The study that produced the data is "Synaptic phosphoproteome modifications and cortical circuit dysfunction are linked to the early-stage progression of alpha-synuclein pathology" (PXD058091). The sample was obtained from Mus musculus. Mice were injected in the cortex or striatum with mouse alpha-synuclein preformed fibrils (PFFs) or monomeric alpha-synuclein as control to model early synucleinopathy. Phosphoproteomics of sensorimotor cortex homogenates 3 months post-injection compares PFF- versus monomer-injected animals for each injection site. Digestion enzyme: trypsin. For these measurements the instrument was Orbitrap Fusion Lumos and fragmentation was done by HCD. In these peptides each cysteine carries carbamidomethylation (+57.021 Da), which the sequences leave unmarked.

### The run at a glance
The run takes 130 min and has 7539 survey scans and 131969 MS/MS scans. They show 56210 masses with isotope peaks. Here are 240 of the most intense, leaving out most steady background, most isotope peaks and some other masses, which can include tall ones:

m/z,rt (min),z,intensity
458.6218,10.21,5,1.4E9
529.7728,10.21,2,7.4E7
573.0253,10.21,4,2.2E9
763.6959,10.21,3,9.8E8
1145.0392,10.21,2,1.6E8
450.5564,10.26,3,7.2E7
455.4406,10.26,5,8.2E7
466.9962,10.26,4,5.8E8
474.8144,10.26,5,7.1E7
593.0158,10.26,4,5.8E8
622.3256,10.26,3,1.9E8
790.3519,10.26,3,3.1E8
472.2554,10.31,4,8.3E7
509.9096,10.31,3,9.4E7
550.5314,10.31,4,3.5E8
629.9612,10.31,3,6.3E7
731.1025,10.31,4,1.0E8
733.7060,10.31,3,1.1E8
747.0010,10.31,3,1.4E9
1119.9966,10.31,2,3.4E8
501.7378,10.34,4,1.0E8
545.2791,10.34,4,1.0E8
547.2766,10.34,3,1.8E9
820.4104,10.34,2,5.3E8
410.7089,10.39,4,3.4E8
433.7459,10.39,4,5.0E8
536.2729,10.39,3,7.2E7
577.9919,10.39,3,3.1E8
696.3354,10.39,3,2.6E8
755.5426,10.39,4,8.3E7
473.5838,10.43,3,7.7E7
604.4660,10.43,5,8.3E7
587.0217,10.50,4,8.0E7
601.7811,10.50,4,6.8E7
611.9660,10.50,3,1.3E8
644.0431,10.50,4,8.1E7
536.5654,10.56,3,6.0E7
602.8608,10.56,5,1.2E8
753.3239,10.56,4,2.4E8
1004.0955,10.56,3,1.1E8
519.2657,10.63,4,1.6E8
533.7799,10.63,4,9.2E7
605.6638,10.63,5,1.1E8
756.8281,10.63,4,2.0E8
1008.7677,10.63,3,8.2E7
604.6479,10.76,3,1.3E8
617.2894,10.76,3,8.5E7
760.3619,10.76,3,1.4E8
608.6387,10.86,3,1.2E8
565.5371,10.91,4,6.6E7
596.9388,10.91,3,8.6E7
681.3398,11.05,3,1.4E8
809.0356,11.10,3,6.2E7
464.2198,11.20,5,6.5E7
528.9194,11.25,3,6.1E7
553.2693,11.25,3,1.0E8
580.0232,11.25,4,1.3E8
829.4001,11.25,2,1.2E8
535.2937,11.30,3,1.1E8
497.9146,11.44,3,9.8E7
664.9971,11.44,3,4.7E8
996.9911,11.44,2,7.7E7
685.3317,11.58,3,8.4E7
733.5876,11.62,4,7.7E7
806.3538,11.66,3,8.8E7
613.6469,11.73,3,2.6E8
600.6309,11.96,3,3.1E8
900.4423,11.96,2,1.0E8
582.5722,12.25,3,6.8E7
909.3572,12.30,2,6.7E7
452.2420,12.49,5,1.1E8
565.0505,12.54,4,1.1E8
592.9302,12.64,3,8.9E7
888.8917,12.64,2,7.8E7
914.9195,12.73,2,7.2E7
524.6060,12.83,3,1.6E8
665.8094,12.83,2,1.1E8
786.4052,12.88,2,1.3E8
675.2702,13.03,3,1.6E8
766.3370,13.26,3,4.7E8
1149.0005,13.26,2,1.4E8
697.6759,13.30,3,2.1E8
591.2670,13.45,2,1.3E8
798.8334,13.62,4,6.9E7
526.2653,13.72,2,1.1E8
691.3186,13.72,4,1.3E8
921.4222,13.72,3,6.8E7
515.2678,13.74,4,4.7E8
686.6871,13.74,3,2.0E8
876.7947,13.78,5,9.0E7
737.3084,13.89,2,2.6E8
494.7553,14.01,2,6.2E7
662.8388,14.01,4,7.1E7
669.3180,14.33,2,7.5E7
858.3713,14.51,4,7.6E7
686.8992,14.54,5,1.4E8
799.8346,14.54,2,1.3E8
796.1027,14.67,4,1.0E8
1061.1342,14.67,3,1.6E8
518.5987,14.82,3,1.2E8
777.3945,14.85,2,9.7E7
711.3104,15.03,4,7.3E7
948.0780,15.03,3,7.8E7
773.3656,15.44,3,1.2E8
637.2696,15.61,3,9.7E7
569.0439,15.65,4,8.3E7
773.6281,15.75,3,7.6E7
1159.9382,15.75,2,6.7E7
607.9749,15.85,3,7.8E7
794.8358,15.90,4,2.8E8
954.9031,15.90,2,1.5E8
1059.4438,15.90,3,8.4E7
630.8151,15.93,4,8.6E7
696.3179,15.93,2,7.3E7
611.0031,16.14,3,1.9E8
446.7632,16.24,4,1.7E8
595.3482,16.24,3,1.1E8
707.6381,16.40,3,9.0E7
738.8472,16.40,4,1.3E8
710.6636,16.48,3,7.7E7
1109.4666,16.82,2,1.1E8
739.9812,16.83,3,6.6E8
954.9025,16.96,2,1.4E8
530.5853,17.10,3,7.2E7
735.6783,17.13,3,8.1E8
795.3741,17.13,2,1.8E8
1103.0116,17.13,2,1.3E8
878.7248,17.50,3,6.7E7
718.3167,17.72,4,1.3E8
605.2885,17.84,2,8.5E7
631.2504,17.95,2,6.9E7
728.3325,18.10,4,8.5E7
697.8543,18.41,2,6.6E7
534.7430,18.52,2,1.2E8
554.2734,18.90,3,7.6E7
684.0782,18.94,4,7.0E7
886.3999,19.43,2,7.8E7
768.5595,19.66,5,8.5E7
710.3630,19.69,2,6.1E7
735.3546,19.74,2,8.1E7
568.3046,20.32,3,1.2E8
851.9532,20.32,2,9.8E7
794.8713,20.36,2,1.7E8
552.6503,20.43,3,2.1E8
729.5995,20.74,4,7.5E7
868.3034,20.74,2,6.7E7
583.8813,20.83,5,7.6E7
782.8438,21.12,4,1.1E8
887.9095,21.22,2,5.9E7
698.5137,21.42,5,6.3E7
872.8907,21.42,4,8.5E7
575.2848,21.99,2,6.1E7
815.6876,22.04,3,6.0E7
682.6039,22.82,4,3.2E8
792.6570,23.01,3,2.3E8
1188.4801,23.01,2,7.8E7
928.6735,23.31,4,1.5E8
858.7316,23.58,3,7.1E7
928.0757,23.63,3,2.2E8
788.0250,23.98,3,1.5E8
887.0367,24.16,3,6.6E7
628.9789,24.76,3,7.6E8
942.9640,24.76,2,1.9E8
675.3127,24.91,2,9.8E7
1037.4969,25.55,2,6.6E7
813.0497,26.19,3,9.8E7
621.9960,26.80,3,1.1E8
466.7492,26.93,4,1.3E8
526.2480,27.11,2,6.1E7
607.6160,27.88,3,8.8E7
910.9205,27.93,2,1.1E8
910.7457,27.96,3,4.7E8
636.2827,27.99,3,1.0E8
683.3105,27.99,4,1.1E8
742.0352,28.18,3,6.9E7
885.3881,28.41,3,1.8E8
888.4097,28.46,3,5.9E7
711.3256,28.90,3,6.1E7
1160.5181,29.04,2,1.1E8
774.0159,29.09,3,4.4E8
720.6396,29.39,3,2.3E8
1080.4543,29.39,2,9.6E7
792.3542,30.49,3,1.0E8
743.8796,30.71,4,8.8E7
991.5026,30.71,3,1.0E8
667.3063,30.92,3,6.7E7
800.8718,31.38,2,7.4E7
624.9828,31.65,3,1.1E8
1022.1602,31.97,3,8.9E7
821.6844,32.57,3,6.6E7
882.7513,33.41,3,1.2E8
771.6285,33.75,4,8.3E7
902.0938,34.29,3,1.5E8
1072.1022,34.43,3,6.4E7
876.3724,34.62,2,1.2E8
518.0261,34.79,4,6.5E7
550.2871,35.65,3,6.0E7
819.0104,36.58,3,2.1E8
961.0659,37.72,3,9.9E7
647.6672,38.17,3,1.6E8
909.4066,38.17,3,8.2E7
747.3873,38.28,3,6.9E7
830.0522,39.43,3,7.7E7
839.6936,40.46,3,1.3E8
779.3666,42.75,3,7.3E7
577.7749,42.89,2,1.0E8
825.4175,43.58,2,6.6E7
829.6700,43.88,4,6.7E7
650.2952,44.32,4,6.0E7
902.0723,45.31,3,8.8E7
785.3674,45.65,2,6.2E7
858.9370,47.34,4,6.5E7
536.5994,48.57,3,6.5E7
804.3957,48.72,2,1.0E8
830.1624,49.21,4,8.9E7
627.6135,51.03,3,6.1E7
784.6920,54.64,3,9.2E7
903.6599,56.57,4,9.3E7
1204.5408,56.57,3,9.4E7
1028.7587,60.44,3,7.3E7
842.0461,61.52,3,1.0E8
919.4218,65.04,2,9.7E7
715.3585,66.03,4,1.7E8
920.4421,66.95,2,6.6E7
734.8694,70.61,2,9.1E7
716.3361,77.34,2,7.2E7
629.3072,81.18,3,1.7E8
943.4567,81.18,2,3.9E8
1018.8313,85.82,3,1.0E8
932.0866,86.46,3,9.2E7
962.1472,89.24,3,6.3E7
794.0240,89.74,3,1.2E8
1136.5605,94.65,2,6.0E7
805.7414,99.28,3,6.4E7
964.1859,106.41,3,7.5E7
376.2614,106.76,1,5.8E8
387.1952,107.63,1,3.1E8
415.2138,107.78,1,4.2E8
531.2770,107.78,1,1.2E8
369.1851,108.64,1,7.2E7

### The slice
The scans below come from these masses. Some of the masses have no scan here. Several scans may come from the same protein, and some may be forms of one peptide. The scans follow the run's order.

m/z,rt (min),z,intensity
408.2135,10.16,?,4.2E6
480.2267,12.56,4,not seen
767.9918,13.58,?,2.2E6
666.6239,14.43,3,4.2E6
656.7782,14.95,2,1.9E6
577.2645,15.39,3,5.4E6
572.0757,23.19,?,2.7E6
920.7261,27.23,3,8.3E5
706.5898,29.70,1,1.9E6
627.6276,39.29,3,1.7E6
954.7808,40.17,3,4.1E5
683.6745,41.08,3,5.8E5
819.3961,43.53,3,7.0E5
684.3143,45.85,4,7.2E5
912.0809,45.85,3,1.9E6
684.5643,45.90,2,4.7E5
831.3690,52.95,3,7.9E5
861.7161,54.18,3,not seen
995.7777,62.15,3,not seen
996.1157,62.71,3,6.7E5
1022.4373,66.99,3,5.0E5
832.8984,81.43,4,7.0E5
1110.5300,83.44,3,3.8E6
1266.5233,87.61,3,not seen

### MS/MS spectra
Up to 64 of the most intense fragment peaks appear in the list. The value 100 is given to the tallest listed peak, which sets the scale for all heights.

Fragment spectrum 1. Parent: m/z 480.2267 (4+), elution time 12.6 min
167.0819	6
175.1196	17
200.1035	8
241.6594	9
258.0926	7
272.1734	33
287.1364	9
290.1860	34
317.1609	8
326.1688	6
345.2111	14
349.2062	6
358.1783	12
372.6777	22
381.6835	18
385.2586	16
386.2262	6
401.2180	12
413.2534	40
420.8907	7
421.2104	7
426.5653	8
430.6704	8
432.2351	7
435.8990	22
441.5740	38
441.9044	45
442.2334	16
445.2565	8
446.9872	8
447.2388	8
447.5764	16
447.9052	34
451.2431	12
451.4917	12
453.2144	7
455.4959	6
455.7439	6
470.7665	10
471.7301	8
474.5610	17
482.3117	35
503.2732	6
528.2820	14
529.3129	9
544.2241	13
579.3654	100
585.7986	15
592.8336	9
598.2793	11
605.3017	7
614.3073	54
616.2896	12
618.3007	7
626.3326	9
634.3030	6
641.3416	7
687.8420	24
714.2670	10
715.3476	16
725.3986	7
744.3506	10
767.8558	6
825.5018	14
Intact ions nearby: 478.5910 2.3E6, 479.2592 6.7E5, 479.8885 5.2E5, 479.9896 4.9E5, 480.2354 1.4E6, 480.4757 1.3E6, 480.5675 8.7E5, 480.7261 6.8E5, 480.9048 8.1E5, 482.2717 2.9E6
Fragment assignments:
  175.1196 y1
  272.1734 y2
  401.2180 y3
  529.3129 y4
  825.5018 y7
  413.2534 y7²⁺
  470.7665 y8²⁺
  528.2820 y9²⁺
  585.7986 y10²⁺
  614.3073 y11²⁺
  687.8420 y12²⁺
  767.8558 y13²⁺
  616.2896 y16³⁺
  200.1035 b2
  287.1364 b3
  544.2241 b5
  605.3017 y11-H2O²⁺
Best match: AQSPCFGDDDPAKKEPR
Match confidence: 0.99
Alternatives: none in contention
Protein: Secernin-1 (Scrn1, Q9CZC8)

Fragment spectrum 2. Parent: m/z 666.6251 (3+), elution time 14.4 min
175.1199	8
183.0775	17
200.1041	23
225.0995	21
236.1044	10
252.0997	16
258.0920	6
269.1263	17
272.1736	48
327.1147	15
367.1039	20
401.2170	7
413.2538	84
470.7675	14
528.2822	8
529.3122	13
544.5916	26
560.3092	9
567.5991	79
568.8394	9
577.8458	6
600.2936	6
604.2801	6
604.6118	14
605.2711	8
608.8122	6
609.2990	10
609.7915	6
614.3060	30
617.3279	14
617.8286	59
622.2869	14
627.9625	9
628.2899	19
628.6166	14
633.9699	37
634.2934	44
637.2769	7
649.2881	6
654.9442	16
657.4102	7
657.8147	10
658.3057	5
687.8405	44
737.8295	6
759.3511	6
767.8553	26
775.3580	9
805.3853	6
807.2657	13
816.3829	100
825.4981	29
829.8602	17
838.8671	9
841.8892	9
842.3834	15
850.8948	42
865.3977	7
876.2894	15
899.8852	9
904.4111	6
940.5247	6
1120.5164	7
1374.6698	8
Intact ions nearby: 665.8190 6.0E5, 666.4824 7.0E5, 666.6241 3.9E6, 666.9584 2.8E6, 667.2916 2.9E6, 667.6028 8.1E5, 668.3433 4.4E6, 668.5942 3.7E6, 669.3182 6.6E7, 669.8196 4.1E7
Against scan 1, this peptide measures about 79.98 Da heavier. Recurring here: that scan's y4, y7, y7²⁺, y8²⁺, y9²⁺, y11²⁺, y12²⁺ and y13²⁺. Moved by the same mass: scan 1's b3 to 367.1039.
Fragment assignments:
  175.1199 y1
  272.1736 y2
  401.2170 y3
  529.3122 y4
  657.4102 y5
  825.4981 y7
  413.2538 y7²⁺
  940.5247 y8
  470.7675 y8²⁺
  528.2822 y9²⁺
  614.3060 y11²⁺
  1374.6698 y12
  687.8405 y12²⁺
  767.8553 y13²⁺
  816.3829 y14²⁺
  544.5916 y14³⁺
  899.8852 y15²⁺
  200.1041 b2
  367.1039 b3
  850.8948 y15-H3PO4²⁺
  183.0775 b2-NH3
  269.1263 b3-H3PO4
  633.9699 parent-H3PO4³⁺
  258.0920 internal PC
Best match: AQS(+79.97)PCFGDDDPAKKEPR
Match confidence: 0.99
Alternatives: none in contention
Protein: Secernin-1 (Scrn1, Q9CZC8)

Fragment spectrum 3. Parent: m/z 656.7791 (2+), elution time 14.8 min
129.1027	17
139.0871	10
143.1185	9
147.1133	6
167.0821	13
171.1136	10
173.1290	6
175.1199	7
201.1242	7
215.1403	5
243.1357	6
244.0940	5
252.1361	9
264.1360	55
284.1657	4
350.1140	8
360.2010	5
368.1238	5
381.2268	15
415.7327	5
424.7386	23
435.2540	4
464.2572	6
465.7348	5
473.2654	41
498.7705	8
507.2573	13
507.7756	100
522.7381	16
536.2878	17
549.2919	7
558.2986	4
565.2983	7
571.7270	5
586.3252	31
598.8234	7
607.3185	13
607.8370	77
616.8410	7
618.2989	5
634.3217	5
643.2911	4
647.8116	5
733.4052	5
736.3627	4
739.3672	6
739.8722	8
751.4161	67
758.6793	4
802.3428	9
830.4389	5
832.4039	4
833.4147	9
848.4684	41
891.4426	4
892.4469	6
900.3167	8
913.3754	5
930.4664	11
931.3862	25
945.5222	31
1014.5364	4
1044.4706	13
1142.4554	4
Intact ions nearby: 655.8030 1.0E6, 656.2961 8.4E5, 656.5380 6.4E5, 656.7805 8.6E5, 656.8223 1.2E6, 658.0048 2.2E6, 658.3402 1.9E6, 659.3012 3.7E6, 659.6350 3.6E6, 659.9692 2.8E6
Fragment assignments:
  175.1199 y1
  360.2010 y3
  900.3167 y7
  1142.4554 y9
  571.7270 y9²⁺
  171.1136 b2
  802.3428 y7-H3PO4
  931.3862 y8-H3PO4
  1044.4706 y9-H3PO4
  522.7381 y9-H3PO4²⁺
  143.1185 a2
Best match: AVIES(+79.97)DEEQGR
Match confidence: 0.90
Alternatives: none in contention
Protein: Secernin-1 (Scrn1, Q9CZC8)

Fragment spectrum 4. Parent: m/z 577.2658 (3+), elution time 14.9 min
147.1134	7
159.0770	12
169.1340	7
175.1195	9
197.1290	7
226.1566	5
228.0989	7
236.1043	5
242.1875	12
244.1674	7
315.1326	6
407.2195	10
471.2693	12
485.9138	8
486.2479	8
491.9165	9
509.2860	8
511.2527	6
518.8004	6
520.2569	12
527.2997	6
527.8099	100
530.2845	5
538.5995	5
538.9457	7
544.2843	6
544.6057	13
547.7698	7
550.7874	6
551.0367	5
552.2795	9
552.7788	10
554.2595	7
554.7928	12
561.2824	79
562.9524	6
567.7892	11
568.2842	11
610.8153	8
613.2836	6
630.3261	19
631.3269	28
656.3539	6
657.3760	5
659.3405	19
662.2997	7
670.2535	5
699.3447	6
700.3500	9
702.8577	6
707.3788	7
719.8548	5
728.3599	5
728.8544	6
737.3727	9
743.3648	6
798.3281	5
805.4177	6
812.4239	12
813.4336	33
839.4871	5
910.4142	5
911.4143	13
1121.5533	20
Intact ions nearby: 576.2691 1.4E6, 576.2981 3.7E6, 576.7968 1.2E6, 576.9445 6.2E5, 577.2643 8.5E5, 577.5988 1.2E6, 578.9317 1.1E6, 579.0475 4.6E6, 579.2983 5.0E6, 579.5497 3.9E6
Fragment assignments:
  147.1134 y1
  509.2860 y4
  656.3539 y5
  1121.5533 y10
  561.2824 y10²⁺
  610.8153 y11²⁺
  659.3405 y12²⁺
  702.8577 y13²⁺
  159.0770 b2
  552.2795 y10-H2O²⁺
  737.3727 y14-H3PO4²⁺
  228.0989 b3-H3PO4
  315.1326 b4-H3PO4
  511.2527 b6-H3PO4
  544.6057 parent-H3PO4³⁺
  552.7788 y10-H2O²⁺ iso1
Best match: SAS(+79.97)SPVPGSSHFPHQK
Match confidence: 0.80
Alternatives: SASS(+79.97)PVPGSSHFPHQK (confidence 0.15)
The fragments leave the site open.
Protein: Zinc finger CCCH-type containing 12B (Zc3h12b, G3X9I7)

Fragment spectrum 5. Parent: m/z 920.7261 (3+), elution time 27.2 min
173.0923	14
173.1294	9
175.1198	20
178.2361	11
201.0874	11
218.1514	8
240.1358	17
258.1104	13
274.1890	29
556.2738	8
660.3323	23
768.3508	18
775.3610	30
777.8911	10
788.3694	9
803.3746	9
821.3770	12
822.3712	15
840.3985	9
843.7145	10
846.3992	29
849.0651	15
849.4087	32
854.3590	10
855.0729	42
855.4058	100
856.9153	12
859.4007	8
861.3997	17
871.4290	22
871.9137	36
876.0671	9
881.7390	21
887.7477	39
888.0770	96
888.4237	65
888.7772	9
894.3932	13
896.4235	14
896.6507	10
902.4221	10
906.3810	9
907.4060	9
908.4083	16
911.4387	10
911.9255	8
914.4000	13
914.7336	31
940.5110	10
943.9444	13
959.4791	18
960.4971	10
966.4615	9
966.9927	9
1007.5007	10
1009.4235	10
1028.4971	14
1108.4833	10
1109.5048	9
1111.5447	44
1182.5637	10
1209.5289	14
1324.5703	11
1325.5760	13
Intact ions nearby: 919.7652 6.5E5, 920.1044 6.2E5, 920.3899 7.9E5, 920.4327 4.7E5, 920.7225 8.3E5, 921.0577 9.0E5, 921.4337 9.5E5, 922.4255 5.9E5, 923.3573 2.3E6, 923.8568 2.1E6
Fragment assignments:
  175.1198 y1
  274.1890 y2
  660.3323 y5
  775.3610 y6
  846.3992 y7
  959.4791 y8
  201.0874 b2
  258.1104 b3
  894.3932 b8
  1009.4235 b9
  1108.4833 b10
  1324.5703 b12
  1028.4971 y9-H3PO4
  1209.5289 y10-H3PO4
  768.3508 b14-H3PO4²⁺
  173.0923 a2
  1325.5760 b12 iso1
Best match: AEGYEKTDDVSEKT(+79.97)S(+79.97)LADQEEVR picked at isotope +1
Match confidence: 0.90
Alternatives: AEGYEKTDDVS(+79.97)EKTS(+79.97)LADQEEVR picked at isotope +1 (confidence 0.05)
The fragments leave the site open.
Protein: Phospholipid-transporting ATPase IA (Atp8a1, P70704)

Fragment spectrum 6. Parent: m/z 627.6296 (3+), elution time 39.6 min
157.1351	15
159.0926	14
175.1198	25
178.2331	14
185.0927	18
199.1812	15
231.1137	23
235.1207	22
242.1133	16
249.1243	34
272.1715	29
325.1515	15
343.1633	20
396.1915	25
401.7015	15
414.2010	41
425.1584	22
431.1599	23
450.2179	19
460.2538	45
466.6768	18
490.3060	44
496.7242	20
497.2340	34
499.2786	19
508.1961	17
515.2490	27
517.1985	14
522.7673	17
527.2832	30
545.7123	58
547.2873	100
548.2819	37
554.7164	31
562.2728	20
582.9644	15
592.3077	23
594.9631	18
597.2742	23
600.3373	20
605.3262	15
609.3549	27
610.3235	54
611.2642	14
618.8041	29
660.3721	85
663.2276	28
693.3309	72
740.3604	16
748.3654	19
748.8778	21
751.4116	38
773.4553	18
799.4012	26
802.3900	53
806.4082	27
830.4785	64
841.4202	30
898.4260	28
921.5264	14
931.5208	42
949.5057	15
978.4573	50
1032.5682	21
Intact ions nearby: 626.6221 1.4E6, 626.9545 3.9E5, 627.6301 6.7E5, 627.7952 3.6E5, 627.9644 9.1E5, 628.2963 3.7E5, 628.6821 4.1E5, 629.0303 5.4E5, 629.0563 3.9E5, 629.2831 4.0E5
Fragment assignments:
  175.1198 y1
  460.2538 y4
  547.2873 y5
  660.3721 y6
  773.4553 y7
  830.4785 y8
  931.5208 y9
  1032.5682 y10
  663.2276 b5
  425.1584 b6²⁺
  554.7164 b9²⁺
  611.2642 b10²⁺
  450.2179 b4-H3PO4
  466.6768 b7-H2O²⁺
  517.1985 b8-H2O²⁺
  545.7123 b9-H2O²⁺
  562.2728 b10-H3PO4²⁺
  159.0926 imm W
Best match: RS(+79.97)SHDWTTGLLSPSTR
Match confidence: 0.50
Alternatives: RSS(+79.97)HDWTTGLLSPSTR (confidence 0.50)
The fragments leave the site open.
Protein: A-kinase anchor protein SPHKAP (Sphkap, Q6NSW3)

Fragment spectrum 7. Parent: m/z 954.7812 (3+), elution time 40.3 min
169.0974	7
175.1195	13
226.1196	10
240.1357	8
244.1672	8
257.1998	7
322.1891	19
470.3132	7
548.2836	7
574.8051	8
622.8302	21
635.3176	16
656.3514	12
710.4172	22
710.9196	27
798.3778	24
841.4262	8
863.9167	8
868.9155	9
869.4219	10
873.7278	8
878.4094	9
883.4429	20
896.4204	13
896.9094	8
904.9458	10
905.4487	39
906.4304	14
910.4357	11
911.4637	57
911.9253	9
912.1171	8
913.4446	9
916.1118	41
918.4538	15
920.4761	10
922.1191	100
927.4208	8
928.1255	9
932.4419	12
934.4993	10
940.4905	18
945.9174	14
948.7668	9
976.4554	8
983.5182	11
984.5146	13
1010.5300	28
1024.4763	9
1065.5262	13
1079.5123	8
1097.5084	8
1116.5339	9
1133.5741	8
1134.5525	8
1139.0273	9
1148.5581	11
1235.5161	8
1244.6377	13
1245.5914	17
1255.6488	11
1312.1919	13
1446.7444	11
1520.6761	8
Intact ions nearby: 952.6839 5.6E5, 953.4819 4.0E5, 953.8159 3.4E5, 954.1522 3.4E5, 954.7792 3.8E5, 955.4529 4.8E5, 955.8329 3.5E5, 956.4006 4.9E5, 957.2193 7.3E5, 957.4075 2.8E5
Fragment assignments:
  175.1195 y1
  322.1891 y2
  226.1196 y3²⁺
  548.2836 y4
  635.3176 y5
  798.3778 y6
  911.4637 y7
  1010.5300 y8
  1244.6377 y10
  622.8302 y10²⁺
  257.1998 b2
  470.3132 b4
  1097.5084 y20-H3PO4²⁺
  1520.6761 b15-H3PO4
  1024.4763 b19-NH3²⁺
  1065.5262 b20-H3PO4²⁺
  922.1191 parent-H3PO4³⁺
  948.7668 parent-H2O³⁺
Best match: KKNVTES(+79.97)SSFSGGDNPHVLYSPEFR
Match confidence: 0.25
Alternatives: KKNVTESS(+79.97)SFSGGDNPHVLYSPEFR (confidence 0.25); KKNVTESSS(+79.97)FSGGDNPHVLYSPEFR (confidence 0.20); KKNVTESSSFS(+79.97)GGDNPHVLYSPEFR (confidence 0.20)
The fragments leave the site open.
Protein: Myelin-associated glycoprotein (Mag, P20917)

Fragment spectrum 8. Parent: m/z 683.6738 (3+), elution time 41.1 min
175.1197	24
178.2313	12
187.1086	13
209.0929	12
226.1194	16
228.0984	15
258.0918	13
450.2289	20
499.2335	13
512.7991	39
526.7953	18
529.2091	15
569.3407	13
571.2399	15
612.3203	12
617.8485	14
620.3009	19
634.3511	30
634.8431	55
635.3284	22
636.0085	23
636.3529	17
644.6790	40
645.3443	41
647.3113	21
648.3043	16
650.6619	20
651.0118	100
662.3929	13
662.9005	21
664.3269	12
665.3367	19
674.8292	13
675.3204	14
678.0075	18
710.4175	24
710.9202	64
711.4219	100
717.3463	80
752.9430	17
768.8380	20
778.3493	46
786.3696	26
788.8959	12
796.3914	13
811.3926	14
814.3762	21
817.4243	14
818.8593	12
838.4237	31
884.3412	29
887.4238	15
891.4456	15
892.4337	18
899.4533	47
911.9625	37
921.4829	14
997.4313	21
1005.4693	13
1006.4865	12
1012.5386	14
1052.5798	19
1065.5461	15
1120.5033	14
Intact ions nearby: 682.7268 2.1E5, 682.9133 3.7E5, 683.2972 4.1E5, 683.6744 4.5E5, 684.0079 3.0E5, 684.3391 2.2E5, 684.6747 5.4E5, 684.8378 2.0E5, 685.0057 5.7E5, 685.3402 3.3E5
Fragment assignments:
  620.3009 y5
  717.3463 y6
  884.3412 y7
  997.4313 y8
  1052.5798 b9
  526.7953 b9²⁺
  887.4238 b15²⁺
  786.3696 y7-H3PO4
  899.4533 y8-H3PO4
  450.2289 y8-H3PO4²⁺
  1012.5386 y9-H3PO4
  788.8959 y14-H3PO4²⁺
  838.4237 y15-H3PO4²⁺
  911.9625 y16-H3PO4²⁺
  921.4829 b8-H2O
  617.8485 b11-H3PO4²⁺
  651.0118 parent-H3PO4³⁺
  678.0075 parent-NH3³⁺
  571.2399 internal PSEQE
Best match: KFVDKYSALLS(+79.97)PSEQEK
Match confidence: 0.99
Alternatives: none in contention
Protein: Arf-GAP with coiled-coil, ANK repeat and PH domain-containing protein 2 (Acap2, Q6ZQK5)

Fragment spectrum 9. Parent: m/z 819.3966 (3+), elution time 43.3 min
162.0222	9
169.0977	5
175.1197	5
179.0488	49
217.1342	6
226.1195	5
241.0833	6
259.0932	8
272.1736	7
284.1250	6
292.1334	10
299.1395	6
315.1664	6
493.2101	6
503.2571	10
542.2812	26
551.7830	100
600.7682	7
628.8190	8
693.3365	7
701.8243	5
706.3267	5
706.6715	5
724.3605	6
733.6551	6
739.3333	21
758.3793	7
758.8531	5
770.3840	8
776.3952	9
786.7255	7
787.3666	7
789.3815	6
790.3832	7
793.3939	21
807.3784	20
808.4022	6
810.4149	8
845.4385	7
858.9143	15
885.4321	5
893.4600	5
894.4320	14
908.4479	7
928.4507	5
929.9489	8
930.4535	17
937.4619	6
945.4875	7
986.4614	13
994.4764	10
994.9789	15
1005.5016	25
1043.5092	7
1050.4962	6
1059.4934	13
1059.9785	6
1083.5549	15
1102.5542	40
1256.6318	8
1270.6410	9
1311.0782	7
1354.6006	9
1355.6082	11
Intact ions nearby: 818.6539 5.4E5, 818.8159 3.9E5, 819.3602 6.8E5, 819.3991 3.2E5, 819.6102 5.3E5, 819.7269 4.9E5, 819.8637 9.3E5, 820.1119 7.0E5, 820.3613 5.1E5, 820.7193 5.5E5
Fragment assignments:
  175.1197 y1
  908.4479 y7
  1005.5016 y8
  503.2571 y8²⁺
  1102.5542 y9
  551.7830 y9²⁺
  1270.6410 y11
  776.3952 y14²⁺
  994.9789 y17²⁺
  1043.5092 y18²⁺
  284.1250 b3
  724.3605 b7
  1354.6006 b13
  986.4614 y17-NH3²⁺
  493.2101 b9-NH3²⁺
  1256.6318 b13-H3PO4
  628.8190 b13-H3PO4²⁺
  786.7255 parent-H3PO4³⁺
  1355.6082 b13 iso1
Best match: GPESPQKT(+79.97)PPSPAPPSFEEQLR
Match confidence: 0.75
Alternatives: GPESPQKTPPS(+79.97)PAPPSFEEQLR (confidence 0.15)
The fragments leave the site open.
Protein: Ankyrin repeat domain-containing protein 13D (Ankrd13d, Q6PD24)

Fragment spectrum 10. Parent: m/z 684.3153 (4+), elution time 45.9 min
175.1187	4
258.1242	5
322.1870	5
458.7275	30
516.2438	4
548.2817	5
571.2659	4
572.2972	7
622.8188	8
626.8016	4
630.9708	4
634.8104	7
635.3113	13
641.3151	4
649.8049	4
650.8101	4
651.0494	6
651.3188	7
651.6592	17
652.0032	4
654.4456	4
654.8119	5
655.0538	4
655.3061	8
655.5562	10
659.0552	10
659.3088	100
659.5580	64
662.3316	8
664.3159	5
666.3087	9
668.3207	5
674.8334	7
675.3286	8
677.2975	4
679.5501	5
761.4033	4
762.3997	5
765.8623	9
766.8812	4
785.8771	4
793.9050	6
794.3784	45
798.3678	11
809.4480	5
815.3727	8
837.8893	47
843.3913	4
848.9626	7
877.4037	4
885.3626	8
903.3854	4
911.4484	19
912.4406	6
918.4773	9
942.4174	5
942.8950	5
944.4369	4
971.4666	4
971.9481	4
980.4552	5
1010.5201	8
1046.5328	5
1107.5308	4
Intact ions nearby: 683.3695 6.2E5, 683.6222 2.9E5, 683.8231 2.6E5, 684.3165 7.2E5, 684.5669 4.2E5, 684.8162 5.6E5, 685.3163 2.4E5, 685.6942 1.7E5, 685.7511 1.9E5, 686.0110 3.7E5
Fragment assignments:
  175.1187 y1
  322.1870 y2
  548.2817 y4
  635.3113 y5
  798.3678 y6
  911.4484 y7
  1010.5201 y8
  622.8188 y10²⁺
  765.8623 y13²⁺
  794.3784 y14²⁺
  837.8893 y15²⁺
  572.2972 b5
  785.8771 y14-NH3²⁺
  641.3151 b6-H3PO4
  815.3727 b8-H3PO4
  903.3854 b17-H2O²⁺
Best match: KNVTES(+79.97)SSFSGGDNPHVLYSPEFR
Match confidence: 0.35
Alternatives: KNVTESS(+79.97)SFSGGDNPHVLYSPEFR (confidence 0.35); KNVTESSS(+79.97)FSGGDNPHVLYSPEFR (confidence 0.20)
The fragments leave the site open.
Protein: Myelin-associated glycoprotein (Mag, P20917)

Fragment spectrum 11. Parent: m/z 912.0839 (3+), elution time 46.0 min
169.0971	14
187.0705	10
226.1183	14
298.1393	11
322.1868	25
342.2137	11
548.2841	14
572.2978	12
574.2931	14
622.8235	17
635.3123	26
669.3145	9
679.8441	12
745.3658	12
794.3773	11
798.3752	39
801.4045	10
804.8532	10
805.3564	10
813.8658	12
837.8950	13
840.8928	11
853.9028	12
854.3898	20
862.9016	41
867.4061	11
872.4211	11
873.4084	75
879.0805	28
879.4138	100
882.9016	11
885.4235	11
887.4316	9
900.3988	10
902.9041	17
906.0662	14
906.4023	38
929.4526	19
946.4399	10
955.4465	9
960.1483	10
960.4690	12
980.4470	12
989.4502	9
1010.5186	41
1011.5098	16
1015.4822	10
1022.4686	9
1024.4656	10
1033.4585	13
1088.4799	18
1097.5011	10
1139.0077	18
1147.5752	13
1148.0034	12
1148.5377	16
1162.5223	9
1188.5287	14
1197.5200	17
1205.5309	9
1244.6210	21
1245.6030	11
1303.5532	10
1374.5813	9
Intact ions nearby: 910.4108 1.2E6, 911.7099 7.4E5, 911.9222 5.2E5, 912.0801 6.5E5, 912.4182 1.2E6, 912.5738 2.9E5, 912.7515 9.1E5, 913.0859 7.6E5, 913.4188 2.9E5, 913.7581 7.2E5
Fragment assignments:
  322.1868 y2
  226.1183 y3²⁺
  548.2841 y4
  635.3123 y5
  798.3752 y6
  1010.5186 y8
  1147.5752 y9
  574.2931 y9²⁺
  1244.6210 y10
  622.8235 y10²⁺
  679.8441 y11²⁺
  794.3773 y14²⁺
  837.8950 y15²⁺
  1303.5532 y23²⁺
  342.2137 b3
  572.2978 b5
  902.9041 y16-NH3²⁺
  946.4399 y17-NH3²⁺
  989.4502 y18-H3PO4²⁺
  1097.5011 y20-H3PO4²⁺
  1148.0034 y21-H3PO4²⁺
  813.8658 b16-H3PO4²⁺
  879.4138 parent-H3PO4³⁺
  906.0662 parent-H2O³⁺
  906.4023 parent-NH3³⁺
Best match: KNVTESS(+79.97)SFSGGDNPHVLYSPEFR
Match confidence: 0.45
Alternatives: KNVTESSS(+79.97)FSGGDNPHVLYSPEFR (confidence 0.35); KNVTES(+79.97)SSFSGGDNPHVLYSPEFR (confidence 0.10)
The fragments leave the site open.
Protein: Myelin-associated glycoprotein (Mag, P20917)

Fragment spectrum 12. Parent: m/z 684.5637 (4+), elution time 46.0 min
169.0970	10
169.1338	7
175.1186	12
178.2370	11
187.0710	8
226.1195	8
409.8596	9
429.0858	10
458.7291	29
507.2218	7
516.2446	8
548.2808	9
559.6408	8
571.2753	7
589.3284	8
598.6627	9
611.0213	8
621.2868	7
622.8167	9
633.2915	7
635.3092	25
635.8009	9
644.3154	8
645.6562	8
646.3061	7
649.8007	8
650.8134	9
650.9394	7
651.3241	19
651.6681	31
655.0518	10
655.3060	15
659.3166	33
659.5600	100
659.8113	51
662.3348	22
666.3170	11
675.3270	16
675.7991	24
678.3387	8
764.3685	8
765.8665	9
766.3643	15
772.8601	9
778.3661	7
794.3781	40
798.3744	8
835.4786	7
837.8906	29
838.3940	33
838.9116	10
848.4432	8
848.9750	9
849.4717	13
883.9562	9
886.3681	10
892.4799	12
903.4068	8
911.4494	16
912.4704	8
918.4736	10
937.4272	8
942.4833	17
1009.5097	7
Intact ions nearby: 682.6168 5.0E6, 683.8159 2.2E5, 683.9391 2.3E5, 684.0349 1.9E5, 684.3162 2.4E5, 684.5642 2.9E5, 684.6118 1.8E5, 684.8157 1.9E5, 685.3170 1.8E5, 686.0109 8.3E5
Fragment assignments:
  175.1186 y1
  226.1195 y3²⁺
  548.2808 y4
  635.3092 y5
  798.3744 y6
  911.4494 y7
  622.8167 y10²⁺
  765.8665 y13²⁺
  794.3781 y14²⁺
  837.8906 y15²⁺
  659.8113 parent-H3PO4⁴⁺
  766.3643 y13²⁺ iso1
  838.3940 y15²⁺ iso1
Best match: KNVTES(+79.97)SSFSGGDNPHVLYSPEFR picked at isotope +1
Match confidence: 0.25
Alternatives: KNVTESS(+79.97)SFSGGDNPHVLYSPEFR picked at isotope +1 (confidence 0.25); KNVTESSS(+79.97)FSGGDNPHVLYSPEFR picked at isotope +1 (confidence 0.20); KNVT(+79.97)ESSSFSGGDNPHVLYSPEFR picked at isotope +1 (confidence 0.15)
The fragments leave the site open.
Protein: Myelin-associated glycoprotein (Mag, P20917)

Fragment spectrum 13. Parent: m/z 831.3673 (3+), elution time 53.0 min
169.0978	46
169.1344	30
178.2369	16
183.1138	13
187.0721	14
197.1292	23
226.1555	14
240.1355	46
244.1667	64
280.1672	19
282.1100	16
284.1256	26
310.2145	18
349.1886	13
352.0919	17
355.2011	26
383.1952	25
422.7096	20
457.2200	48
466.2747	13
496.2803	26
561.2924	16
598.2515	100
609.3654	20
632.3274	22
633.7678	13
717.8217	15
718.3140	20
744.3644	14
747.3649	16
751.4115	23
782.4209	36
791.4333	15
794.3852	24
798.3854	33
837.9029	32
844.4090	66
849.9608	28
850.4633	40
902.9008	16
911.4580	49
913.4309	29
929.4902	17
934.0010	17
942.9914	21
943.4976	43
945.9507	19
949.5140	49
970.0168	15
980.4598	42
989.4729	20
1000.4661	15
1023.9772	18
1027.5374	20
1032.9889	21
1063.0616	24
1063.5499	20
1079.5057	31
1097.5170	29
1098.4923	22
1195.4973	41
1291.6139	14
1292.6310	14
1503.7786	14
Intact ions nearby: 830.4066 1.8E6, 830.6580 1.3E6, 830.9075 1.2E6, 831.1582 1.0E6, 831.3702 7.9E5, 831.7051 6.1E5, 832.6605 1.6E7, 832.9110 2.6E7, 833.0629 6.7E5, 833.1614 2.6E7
Fragment assignments:
  798.3854 y6
  911.4580 y7
  794.3852 y14²⁺
  837.9029 y15²⁺
  902.9008 y16-NH3²⁺
  945.9507 y17-H3PO4²⁺
  989.4729 y18-H3PO4²⁺
  1032.9889 y19-H3PO4²⁺
  1097.5170 y20-H3PO4²⁺
  183.1138 b2-H2O
Best match: VTESSS(+79.97)FSGGDNPHVLYSPEFR
Match confidence: 0.45
Alternatives: VTESS(+79.97)SFSGGDNPHVLYSPEFR (confidence 0.15); VTES(+79.97)SSFSGGDNPHVLYSPEFR (confidence 0.05); VT(+79.97)ESSSFSGGDNPHVLYSPEFR (confidence 0.05)
The fragments leave the site open.
Protein: Myelin-associated glycoprotein (Mag, P20917), if the peptide is right

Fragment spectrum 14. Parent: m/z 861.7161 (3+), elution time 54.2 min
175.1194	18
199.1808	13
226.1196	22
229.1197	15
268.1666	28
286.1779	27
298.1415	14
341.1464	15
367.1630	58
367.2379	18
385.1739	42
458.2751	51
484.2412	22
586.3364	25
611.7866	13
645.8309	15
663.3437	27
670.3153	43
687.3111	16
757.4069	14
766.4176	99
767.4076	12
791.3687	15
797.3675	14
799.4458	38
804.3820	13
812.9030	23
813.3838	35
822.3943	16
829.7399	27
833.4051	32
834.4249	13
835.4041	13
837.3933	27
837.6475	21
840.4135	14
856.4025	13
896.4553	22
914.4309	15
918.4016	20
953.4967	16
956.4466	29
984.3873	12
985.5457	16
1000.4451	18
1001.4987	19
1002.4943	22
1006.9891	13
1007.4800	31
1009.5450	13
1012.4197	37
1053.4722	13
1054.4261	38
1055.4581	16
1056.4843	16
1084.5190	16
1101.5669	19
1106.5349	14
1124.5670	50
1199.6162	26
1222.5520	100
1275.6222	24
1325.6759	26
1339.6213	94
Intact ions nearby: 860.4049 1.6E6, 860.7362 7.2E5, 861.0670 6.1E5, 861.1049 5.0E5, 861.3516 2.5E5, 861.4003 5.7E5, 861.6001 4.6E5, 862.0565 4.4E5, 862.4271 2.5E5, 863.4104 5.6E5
Fragment assignments:
  175.1194 y1
  458.2751 y4
  586.3364 y5
  799.4458 y7
  985.5457 y9
  1325.6759 y12
  663.3437 y12²⁺
  984.3873 b9
  791.3687 y14-H2O²⁺
  687.3111 b7-H3PO4
  1000.4451 b10-H3PO4
Best match: ANS(+79.97)LDGFAQNCPQDSVNVQPVSR
Match confidence: 0.90
Alternatives: none in contention
Protein: A-kinase anchor protein SPHKAP (Sphkap, Q6NSW3)

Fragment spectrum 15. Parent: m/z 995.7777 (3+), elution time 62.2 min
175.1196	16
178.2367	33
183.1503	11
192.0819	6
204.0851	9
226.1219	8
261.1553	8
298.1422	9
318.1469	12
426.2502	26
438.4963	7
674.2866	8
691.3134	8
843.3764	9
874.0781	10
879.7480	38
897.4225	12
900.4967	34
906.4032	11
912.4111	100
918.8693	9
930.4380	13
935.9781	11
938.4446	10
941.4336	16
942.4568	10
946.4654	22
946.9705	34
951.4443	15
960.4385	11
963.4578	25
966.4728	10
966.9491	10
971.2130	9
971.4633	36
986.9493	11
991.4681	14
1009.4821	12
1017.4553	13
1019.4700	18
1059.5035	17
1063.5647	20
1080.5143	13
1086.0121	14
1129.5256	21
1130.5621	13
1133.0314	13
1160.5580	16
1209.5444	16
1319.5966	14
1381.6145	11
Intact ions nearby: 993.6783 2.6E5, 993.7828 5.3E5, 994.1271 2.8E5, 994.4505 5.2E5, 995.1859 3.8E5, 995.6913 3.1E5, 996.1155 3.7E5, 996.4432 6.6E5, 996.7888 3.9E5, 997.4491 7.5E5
Fragment assignments:
  175.1196 y1
  426.2502 y4
  900.4967 y8
  1063.5647 y9
  1086.0121 y19²⁺
  1129.5256 y20²⁺
  1209.5444 y21²⁺
  1319.5966 y23²⁺
  912.4111 y24³⁺
  1160.5580 y21-H3PO4²⁺
  318.1469 internal PGY
Best match: YSPGYCSSDSPLDS(+79.97)PTKYPTLYPPGR
Match confidence: 0.50
Alternatives: YSPGYCSSDS(+79.97)PLDSPTKYPTLYPPGR (confidence 0.30); YSPGYCSSDSPLDSPT(+79.97)KYPTLYPPGR (confidence 0.05)
The fragments leave the site open.
Protein: Diacylglycerol lipase-beta (Daglb, Q91WC9)

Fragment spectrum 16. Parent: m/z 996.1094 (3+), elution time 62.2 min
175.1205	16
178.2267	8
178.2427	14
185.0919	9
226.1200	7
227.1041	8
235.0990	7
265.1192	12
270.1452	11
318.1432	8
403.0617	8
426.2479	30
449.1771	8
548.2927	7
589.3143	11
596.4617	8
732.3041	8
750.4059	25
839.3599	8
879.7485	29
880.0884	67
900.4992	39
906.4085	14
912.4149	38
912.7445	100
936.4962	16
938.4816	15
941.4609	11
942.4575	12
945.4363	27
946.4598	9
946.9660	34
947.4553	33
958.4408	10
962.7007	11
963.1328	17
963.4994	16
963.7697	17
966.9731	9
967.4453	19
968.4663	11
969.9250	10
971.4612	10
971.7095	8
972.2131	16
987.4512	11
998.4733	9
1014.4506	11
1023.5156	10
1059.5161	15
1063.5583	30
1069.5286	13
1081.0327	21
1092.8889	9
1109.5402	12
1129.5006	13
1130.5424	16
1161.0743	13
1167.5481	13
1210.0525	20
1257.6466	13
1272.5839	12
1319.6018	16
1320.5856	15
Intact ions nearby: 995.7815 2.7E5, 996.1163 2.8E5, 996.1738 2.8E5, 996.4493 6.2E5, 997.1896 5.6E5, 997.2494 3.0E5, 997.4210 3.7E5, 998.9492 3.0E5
Fragment assignments:
  175.1205 y1
  426.2479 y4
  589.3143 y5
  900.4992 y8
  1063.5583 y9
  941.4609 y16²⁺
  1319.6018 y23²⁺
  912.4149 y24³⁺
  963.1328 parent-H3PO4³⁺
  912.7445 y24³⁺ iso1
Best match: YSPGYCSSDSPLDS(+79.97)PTKYPTLYPPGR picked at isotope +1
Match confidence: 0.65
Alternatives: YSPGYCSSDSPLDSPT(+79.97)KYPTLYPPGR picked at isotope +1 (confidence 0.15)
The fragments leave the site open.
Protein: Diacylglycerol lipase-beta (Daglb, Q91WC9), if the peptide is right

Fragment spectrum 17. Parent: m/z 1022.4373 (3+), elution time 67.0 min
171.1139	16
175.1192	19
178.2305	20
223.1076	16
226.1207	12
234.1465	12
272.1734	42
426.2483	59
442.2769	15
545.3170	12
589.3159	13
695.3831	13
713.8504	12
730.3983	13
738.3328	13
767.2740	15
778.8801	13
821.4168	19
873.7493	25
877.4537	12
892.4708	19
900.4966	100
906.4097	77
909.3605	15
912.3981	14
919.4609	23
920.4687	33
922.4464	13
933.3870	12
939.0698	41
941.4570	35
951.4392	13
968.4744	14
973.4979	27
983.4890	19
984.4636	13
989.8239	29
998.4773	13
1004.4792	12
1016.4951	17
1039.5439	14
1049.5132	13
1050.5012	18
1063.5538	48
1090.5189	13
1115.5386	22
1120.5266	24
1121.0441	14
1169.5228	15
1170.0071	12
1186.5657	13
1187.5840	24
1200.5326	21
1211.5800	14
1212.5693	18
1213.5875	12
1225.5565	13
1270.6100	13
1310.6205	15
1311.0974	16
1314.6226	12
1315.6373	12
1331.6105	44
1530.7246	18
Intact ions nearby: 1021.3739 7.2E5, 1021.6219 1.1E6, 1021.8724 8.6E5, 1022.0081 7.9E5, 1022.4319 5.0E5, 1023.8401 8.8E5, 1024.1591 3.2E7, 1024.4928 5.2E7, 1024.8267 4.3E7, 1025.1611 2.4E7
Fragment assignments:
  175.1192 y1
  426.2483 y4
  589.3159 y5
  900.4966 y8
  1063.5538 y9
  695.3831 y12²⁺
  778.8801 y13²⁺
  941.4570 y16²⁺
  1169.5228 y20²⁺
  939.0698 y24³⁺
  892.4708 y16-H3PO4²⁺
  1120.5266 y20-H3PO4²⁺
  1200.5326 y21-H3PO4²⁺
  223.1076 a2
Best match: YSPGYCSSDS(+79.97)PLDS(+79.97)PTKYPTLYPPGR
Match confidence: 0.45
Alternatives: YSPGYCSS(+79.97)DSPLDS(+79.97)PTKYPTLYPPGR (confidence 0.20); YSPGYCS(+79.97)SDSPLDS(+79.97)PTKYPTLYPPGR (confidence 0.20)
The fragments leave the site open.
Protein: Diacylglycerol lipase-beta (Daglb, Q91WC9)

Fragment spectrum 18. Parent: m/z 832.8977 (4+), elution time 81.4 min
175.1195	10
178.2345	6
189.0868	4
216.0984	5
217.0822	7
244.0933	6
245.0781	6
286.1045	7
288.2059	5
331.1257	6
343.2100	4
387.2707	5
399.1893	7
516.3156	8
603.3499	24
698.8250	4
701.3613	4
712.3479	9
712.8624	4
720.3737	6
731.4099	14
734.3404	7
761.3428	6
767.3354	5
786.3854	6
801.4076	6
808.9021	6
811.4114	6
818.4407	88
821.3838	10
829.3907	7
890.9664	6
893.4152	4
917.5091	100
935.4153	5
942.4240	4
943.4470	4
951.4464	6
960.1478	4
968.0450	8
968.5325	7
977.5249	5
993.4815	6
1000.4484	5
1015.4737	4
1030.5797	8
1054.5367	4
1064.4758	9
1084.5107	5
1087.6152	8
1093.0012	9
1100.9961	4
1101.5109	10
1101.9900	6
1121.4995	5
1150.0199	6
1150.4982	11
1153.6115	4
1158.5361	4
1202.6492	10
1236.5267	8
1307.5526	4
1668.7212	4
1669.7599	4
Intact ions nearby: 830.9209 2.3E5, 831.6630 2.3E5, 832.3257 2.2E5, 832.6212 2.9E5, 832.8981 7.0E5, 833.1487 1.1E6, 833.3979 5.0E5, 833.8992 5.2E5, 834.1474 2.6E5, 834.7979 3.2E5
Fragment assignments:
  175.1195 y1
  288.2059 y2
  387.2707 y3
  516.3156 y4
  603.3499 y5
  731.4099 y6
  818.4407 y7
  917.5091 y8
  1030.5797 y9
  1087.6152 y10
  217.0822 b2
  761.3428 b13²⁺
  942.4240 b16²⁺
  801.4076 y7-NH3
  286.1045 b3-H3PO4
  399.1893 b4-H3PO4
  712.3479 b13-H3PO4²⁺
  1015.4737 b18-H3PO4²⁺
  1100.9961 b20-H3PO4²⁺
  189.0868 a2
  216.0984 internal SQ
  244.0933 internal QD
  245.0781 internal DE
  331.1257 internal SQD
Best match: SES(+79.97)LQQNLLHGYAFSQDENGIVSQSEVIR
Match confidence: 0.80
Alternatives: S(+79.97)ESLQQNLLHGYAFSQDENGIVSQSEVIR (confidence 0.10)
The fragments leave the site open.
Protein: Phospholipid-transporting ATPase IA (Atp8a1, P70704)

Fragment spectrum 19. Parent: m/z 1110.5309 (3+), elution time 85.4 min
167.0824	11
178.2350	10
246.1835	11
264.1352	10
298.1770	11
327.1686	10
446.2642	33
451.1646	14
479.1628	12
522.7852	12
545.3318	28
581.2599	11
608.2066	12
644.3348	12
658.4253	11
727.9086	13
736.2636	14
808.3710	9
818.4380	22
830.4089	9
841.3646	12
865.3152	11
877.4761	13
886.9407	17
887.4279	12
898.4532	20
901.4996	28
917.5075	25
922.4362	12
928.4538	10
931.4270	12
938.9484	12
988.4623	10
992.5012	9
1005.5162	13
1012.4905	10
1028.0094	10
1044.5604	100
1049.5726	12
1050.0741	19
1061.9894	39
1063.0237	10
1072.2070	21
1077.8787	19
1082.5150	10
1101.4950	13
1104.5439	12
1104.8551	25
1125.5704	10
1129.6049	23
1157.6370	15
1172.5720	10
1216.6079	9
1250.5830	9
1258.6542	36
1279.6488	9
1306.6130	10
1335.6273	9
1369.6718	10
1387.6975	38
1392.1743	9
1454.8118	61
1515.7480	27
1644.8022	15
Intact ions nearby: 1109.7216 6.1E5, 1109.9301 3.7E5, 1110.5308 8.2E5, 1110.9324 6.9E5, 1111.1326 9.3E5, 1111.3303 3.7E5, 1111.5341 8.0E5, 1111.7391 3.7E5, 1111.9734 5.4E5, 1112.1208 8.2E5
Fragment assignments:
  818.4380 y7
  917.5075 y8
  1012.4905 y18-H2O²⁺
  1279.6488 y23-H2O²⁺
  479.1628 b4-H2O
  608.2066 b5-NH3
  736.2636 b6-NH3
  1250.5830 b23-H3PO4²⁺
Best match: S(+79.97)ESLQQNLLHGYAFSQDENGIVSQSEVIR picked at isotope +1
Match confidence: 0.50
Alternatives: none in contention
Protein: Phospholipid-transporting ATPase IA (Atp8a1, P70704), if the peptide is right

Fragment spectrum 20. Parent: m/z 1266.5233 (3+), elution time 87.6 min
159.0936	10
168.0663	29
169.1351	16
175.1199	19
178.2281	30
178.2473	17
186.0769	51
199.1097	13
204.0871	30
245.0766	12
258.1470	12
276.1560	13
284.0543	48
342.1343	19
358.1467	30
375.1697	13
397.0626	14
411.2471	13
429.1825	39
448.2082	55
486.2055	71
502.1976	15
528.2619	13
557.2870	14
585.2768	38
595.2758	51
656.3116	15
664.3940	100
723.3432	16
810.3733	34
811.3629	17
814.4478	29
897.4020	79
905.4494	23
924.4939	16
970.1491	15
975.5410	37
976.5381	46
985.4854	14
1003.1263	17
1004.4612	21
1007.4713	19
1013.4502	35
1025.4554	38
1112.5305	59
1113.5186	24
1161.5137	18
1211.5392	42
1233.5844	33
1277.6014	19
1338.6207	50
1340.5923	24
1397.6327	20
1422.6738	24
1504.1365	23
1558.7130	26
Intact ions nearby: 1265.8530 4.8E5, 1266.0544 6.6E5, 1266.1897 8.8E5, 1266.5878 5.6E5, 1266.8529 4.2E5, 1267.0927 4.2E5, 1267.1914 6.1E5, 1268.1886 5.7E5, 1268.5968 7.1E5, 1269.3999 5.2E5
Fragment assignments:
  276.1560 y2
  448.2082 y4
  595.2758 y5
  723.3432 y6
  810.3733 y7
  897.4020 y8
  1025.4554 y9
  1211.5392 y10
  1340.5923 y11
  375.1697 b3
  258.1470 y2-H2O
  811.3629 y14-H3PO4²⁺
  342.1343 internal PED
  159.0936 imm W
Best match: CTIAGVAYGHVPEPEDYGCS(+79.97)PDEWQSSQFGDEK picked at isotope +2
Match confidence: 0.90
Alternatives: none in contention
Protein: Phospholipid-transporting ATPase IA (Atp8a1, P70704)

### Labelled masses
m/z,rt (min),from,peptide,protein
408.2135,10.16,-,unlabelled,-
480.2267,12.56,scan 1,AQSPCFGDDDPAKKEPR,Scrn1
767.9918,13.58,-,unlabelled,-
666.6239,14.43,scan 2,AQS(+79.97)PCFGDDDPAKKEPR,Scrn1
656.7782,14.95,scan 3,AVIES(+79.97)DEEQGR,Scrn1
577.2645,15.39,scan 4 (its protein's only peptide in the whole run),SAS(+79.97)SPVPGSSHFPHQK (site uncertain),Zc3h12b (rests on one peptide)
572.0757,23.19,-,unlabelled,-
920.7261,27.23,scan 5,AEGYEKTDDVSEKT(+79.97)S(+79.97)LADQEEVR picked at isotope +1 (site uncertain),Atp8a1
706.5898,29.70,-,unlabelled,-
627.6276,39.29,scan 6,RS(+79.97)SHDWTTGLLSPSTR (site uncertain),Sphkap
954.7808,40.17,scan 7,KKNVTES(+79.97)SSFSGGDNPHVLYSPEFR (site uncertain),Mag
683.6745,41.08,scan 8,KFVDKYSALLS(+79.97)PSEQEK,Acap2
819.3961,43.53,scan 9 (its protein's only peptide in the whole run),GPESPQKT(+79.97)PPSPAPPSFEEQLR (site uncertain),Ankrd13d (rests on one peptide)
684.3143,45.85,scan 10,KNVTES(+79.97)SSFSGGDNPHVLYSPEFR (site uncertain),Mag
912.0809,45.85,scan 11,KNVTESS(+79.97)SFSGGDNPHVLYSPEFR (site uncertain),Mag
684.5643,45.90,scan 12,KNVTES(+79.97)SSFSGGDNPHVLYSPEFR picked at isotope +1 (site uncertain),Mag
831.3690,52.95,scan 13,VTESSS(+79.97)FSGGDNPHVLYSPEFR (only a guess),"Mag, if the peptide is right"
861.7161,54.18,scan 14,ANS(+79.97)LDGFAQNCPQDSVNVQPVSR,Sphkap
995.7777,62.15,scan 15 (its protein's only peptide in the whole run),YSPGYCSSDSPLDS(+79.97)PTKYPTLYPPGR (site uncertain),Daglb (rests on one peptide)
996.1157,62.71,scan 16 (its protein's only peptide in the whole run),YSPGYCSSDSPLDS(+79.97)PTKYPTLYPPGR picked at isotope +1 (uncertain),"Daglb, if the peptide is right (rests on one peptide)"
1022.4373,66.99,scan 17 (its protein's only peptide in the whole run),YSPGYCSSDS(+79.97)PLDS(+79.97)PTKYPTLYPPGR (site uncertain),Daglb (rests on one peptide)
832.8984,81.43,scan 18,SES(+79.97)LQQNLLHGYAFSQDENGIVSQSEVIR (site uncertain),Atp8a1
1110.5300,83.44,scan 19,S(+79.97)ESLQQNLLHGYAFSQDENGIVSQSEVIR picked at isotope +1 (uncertain),"Atp8a1, if the peptide is right"
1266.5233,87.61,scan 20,CTIAGVAYGHVPEPEDYGCS(+79.97)PDEWQSSQFGDEK picked at isotope +2,Atp8a1

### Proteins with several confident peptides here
- Scans 1, 2 and 3: 2 peptides of Secernin-1 (Scrn1, Q9CZC8). These scans cover residues 320-336 and 356-366 of its 414 residues.
- Scans 5, 18 and 20: 3 peptides of Phospholipid-transporting ATPase IA (Atp8a1, P70704). These scans cover residues 15-37, 424-456 and 1124-1152 of its 1164 residues. Scan 19 may belong here too.
- Scans 6 and 14: 2 peptides of A-kinase anchor protein SPHKAP (Sphkap, Q6NSW3). These scans cover residues 1199-1214 and 1242-1264 of its 1687 residues.
- Scans 7, 10, 11 and 12: 2 peptides of Myelin-associated glycoprotein (Mag, P20917). These scans cover residues 539-563 of its 627 residues. Scan 13 may belong here too.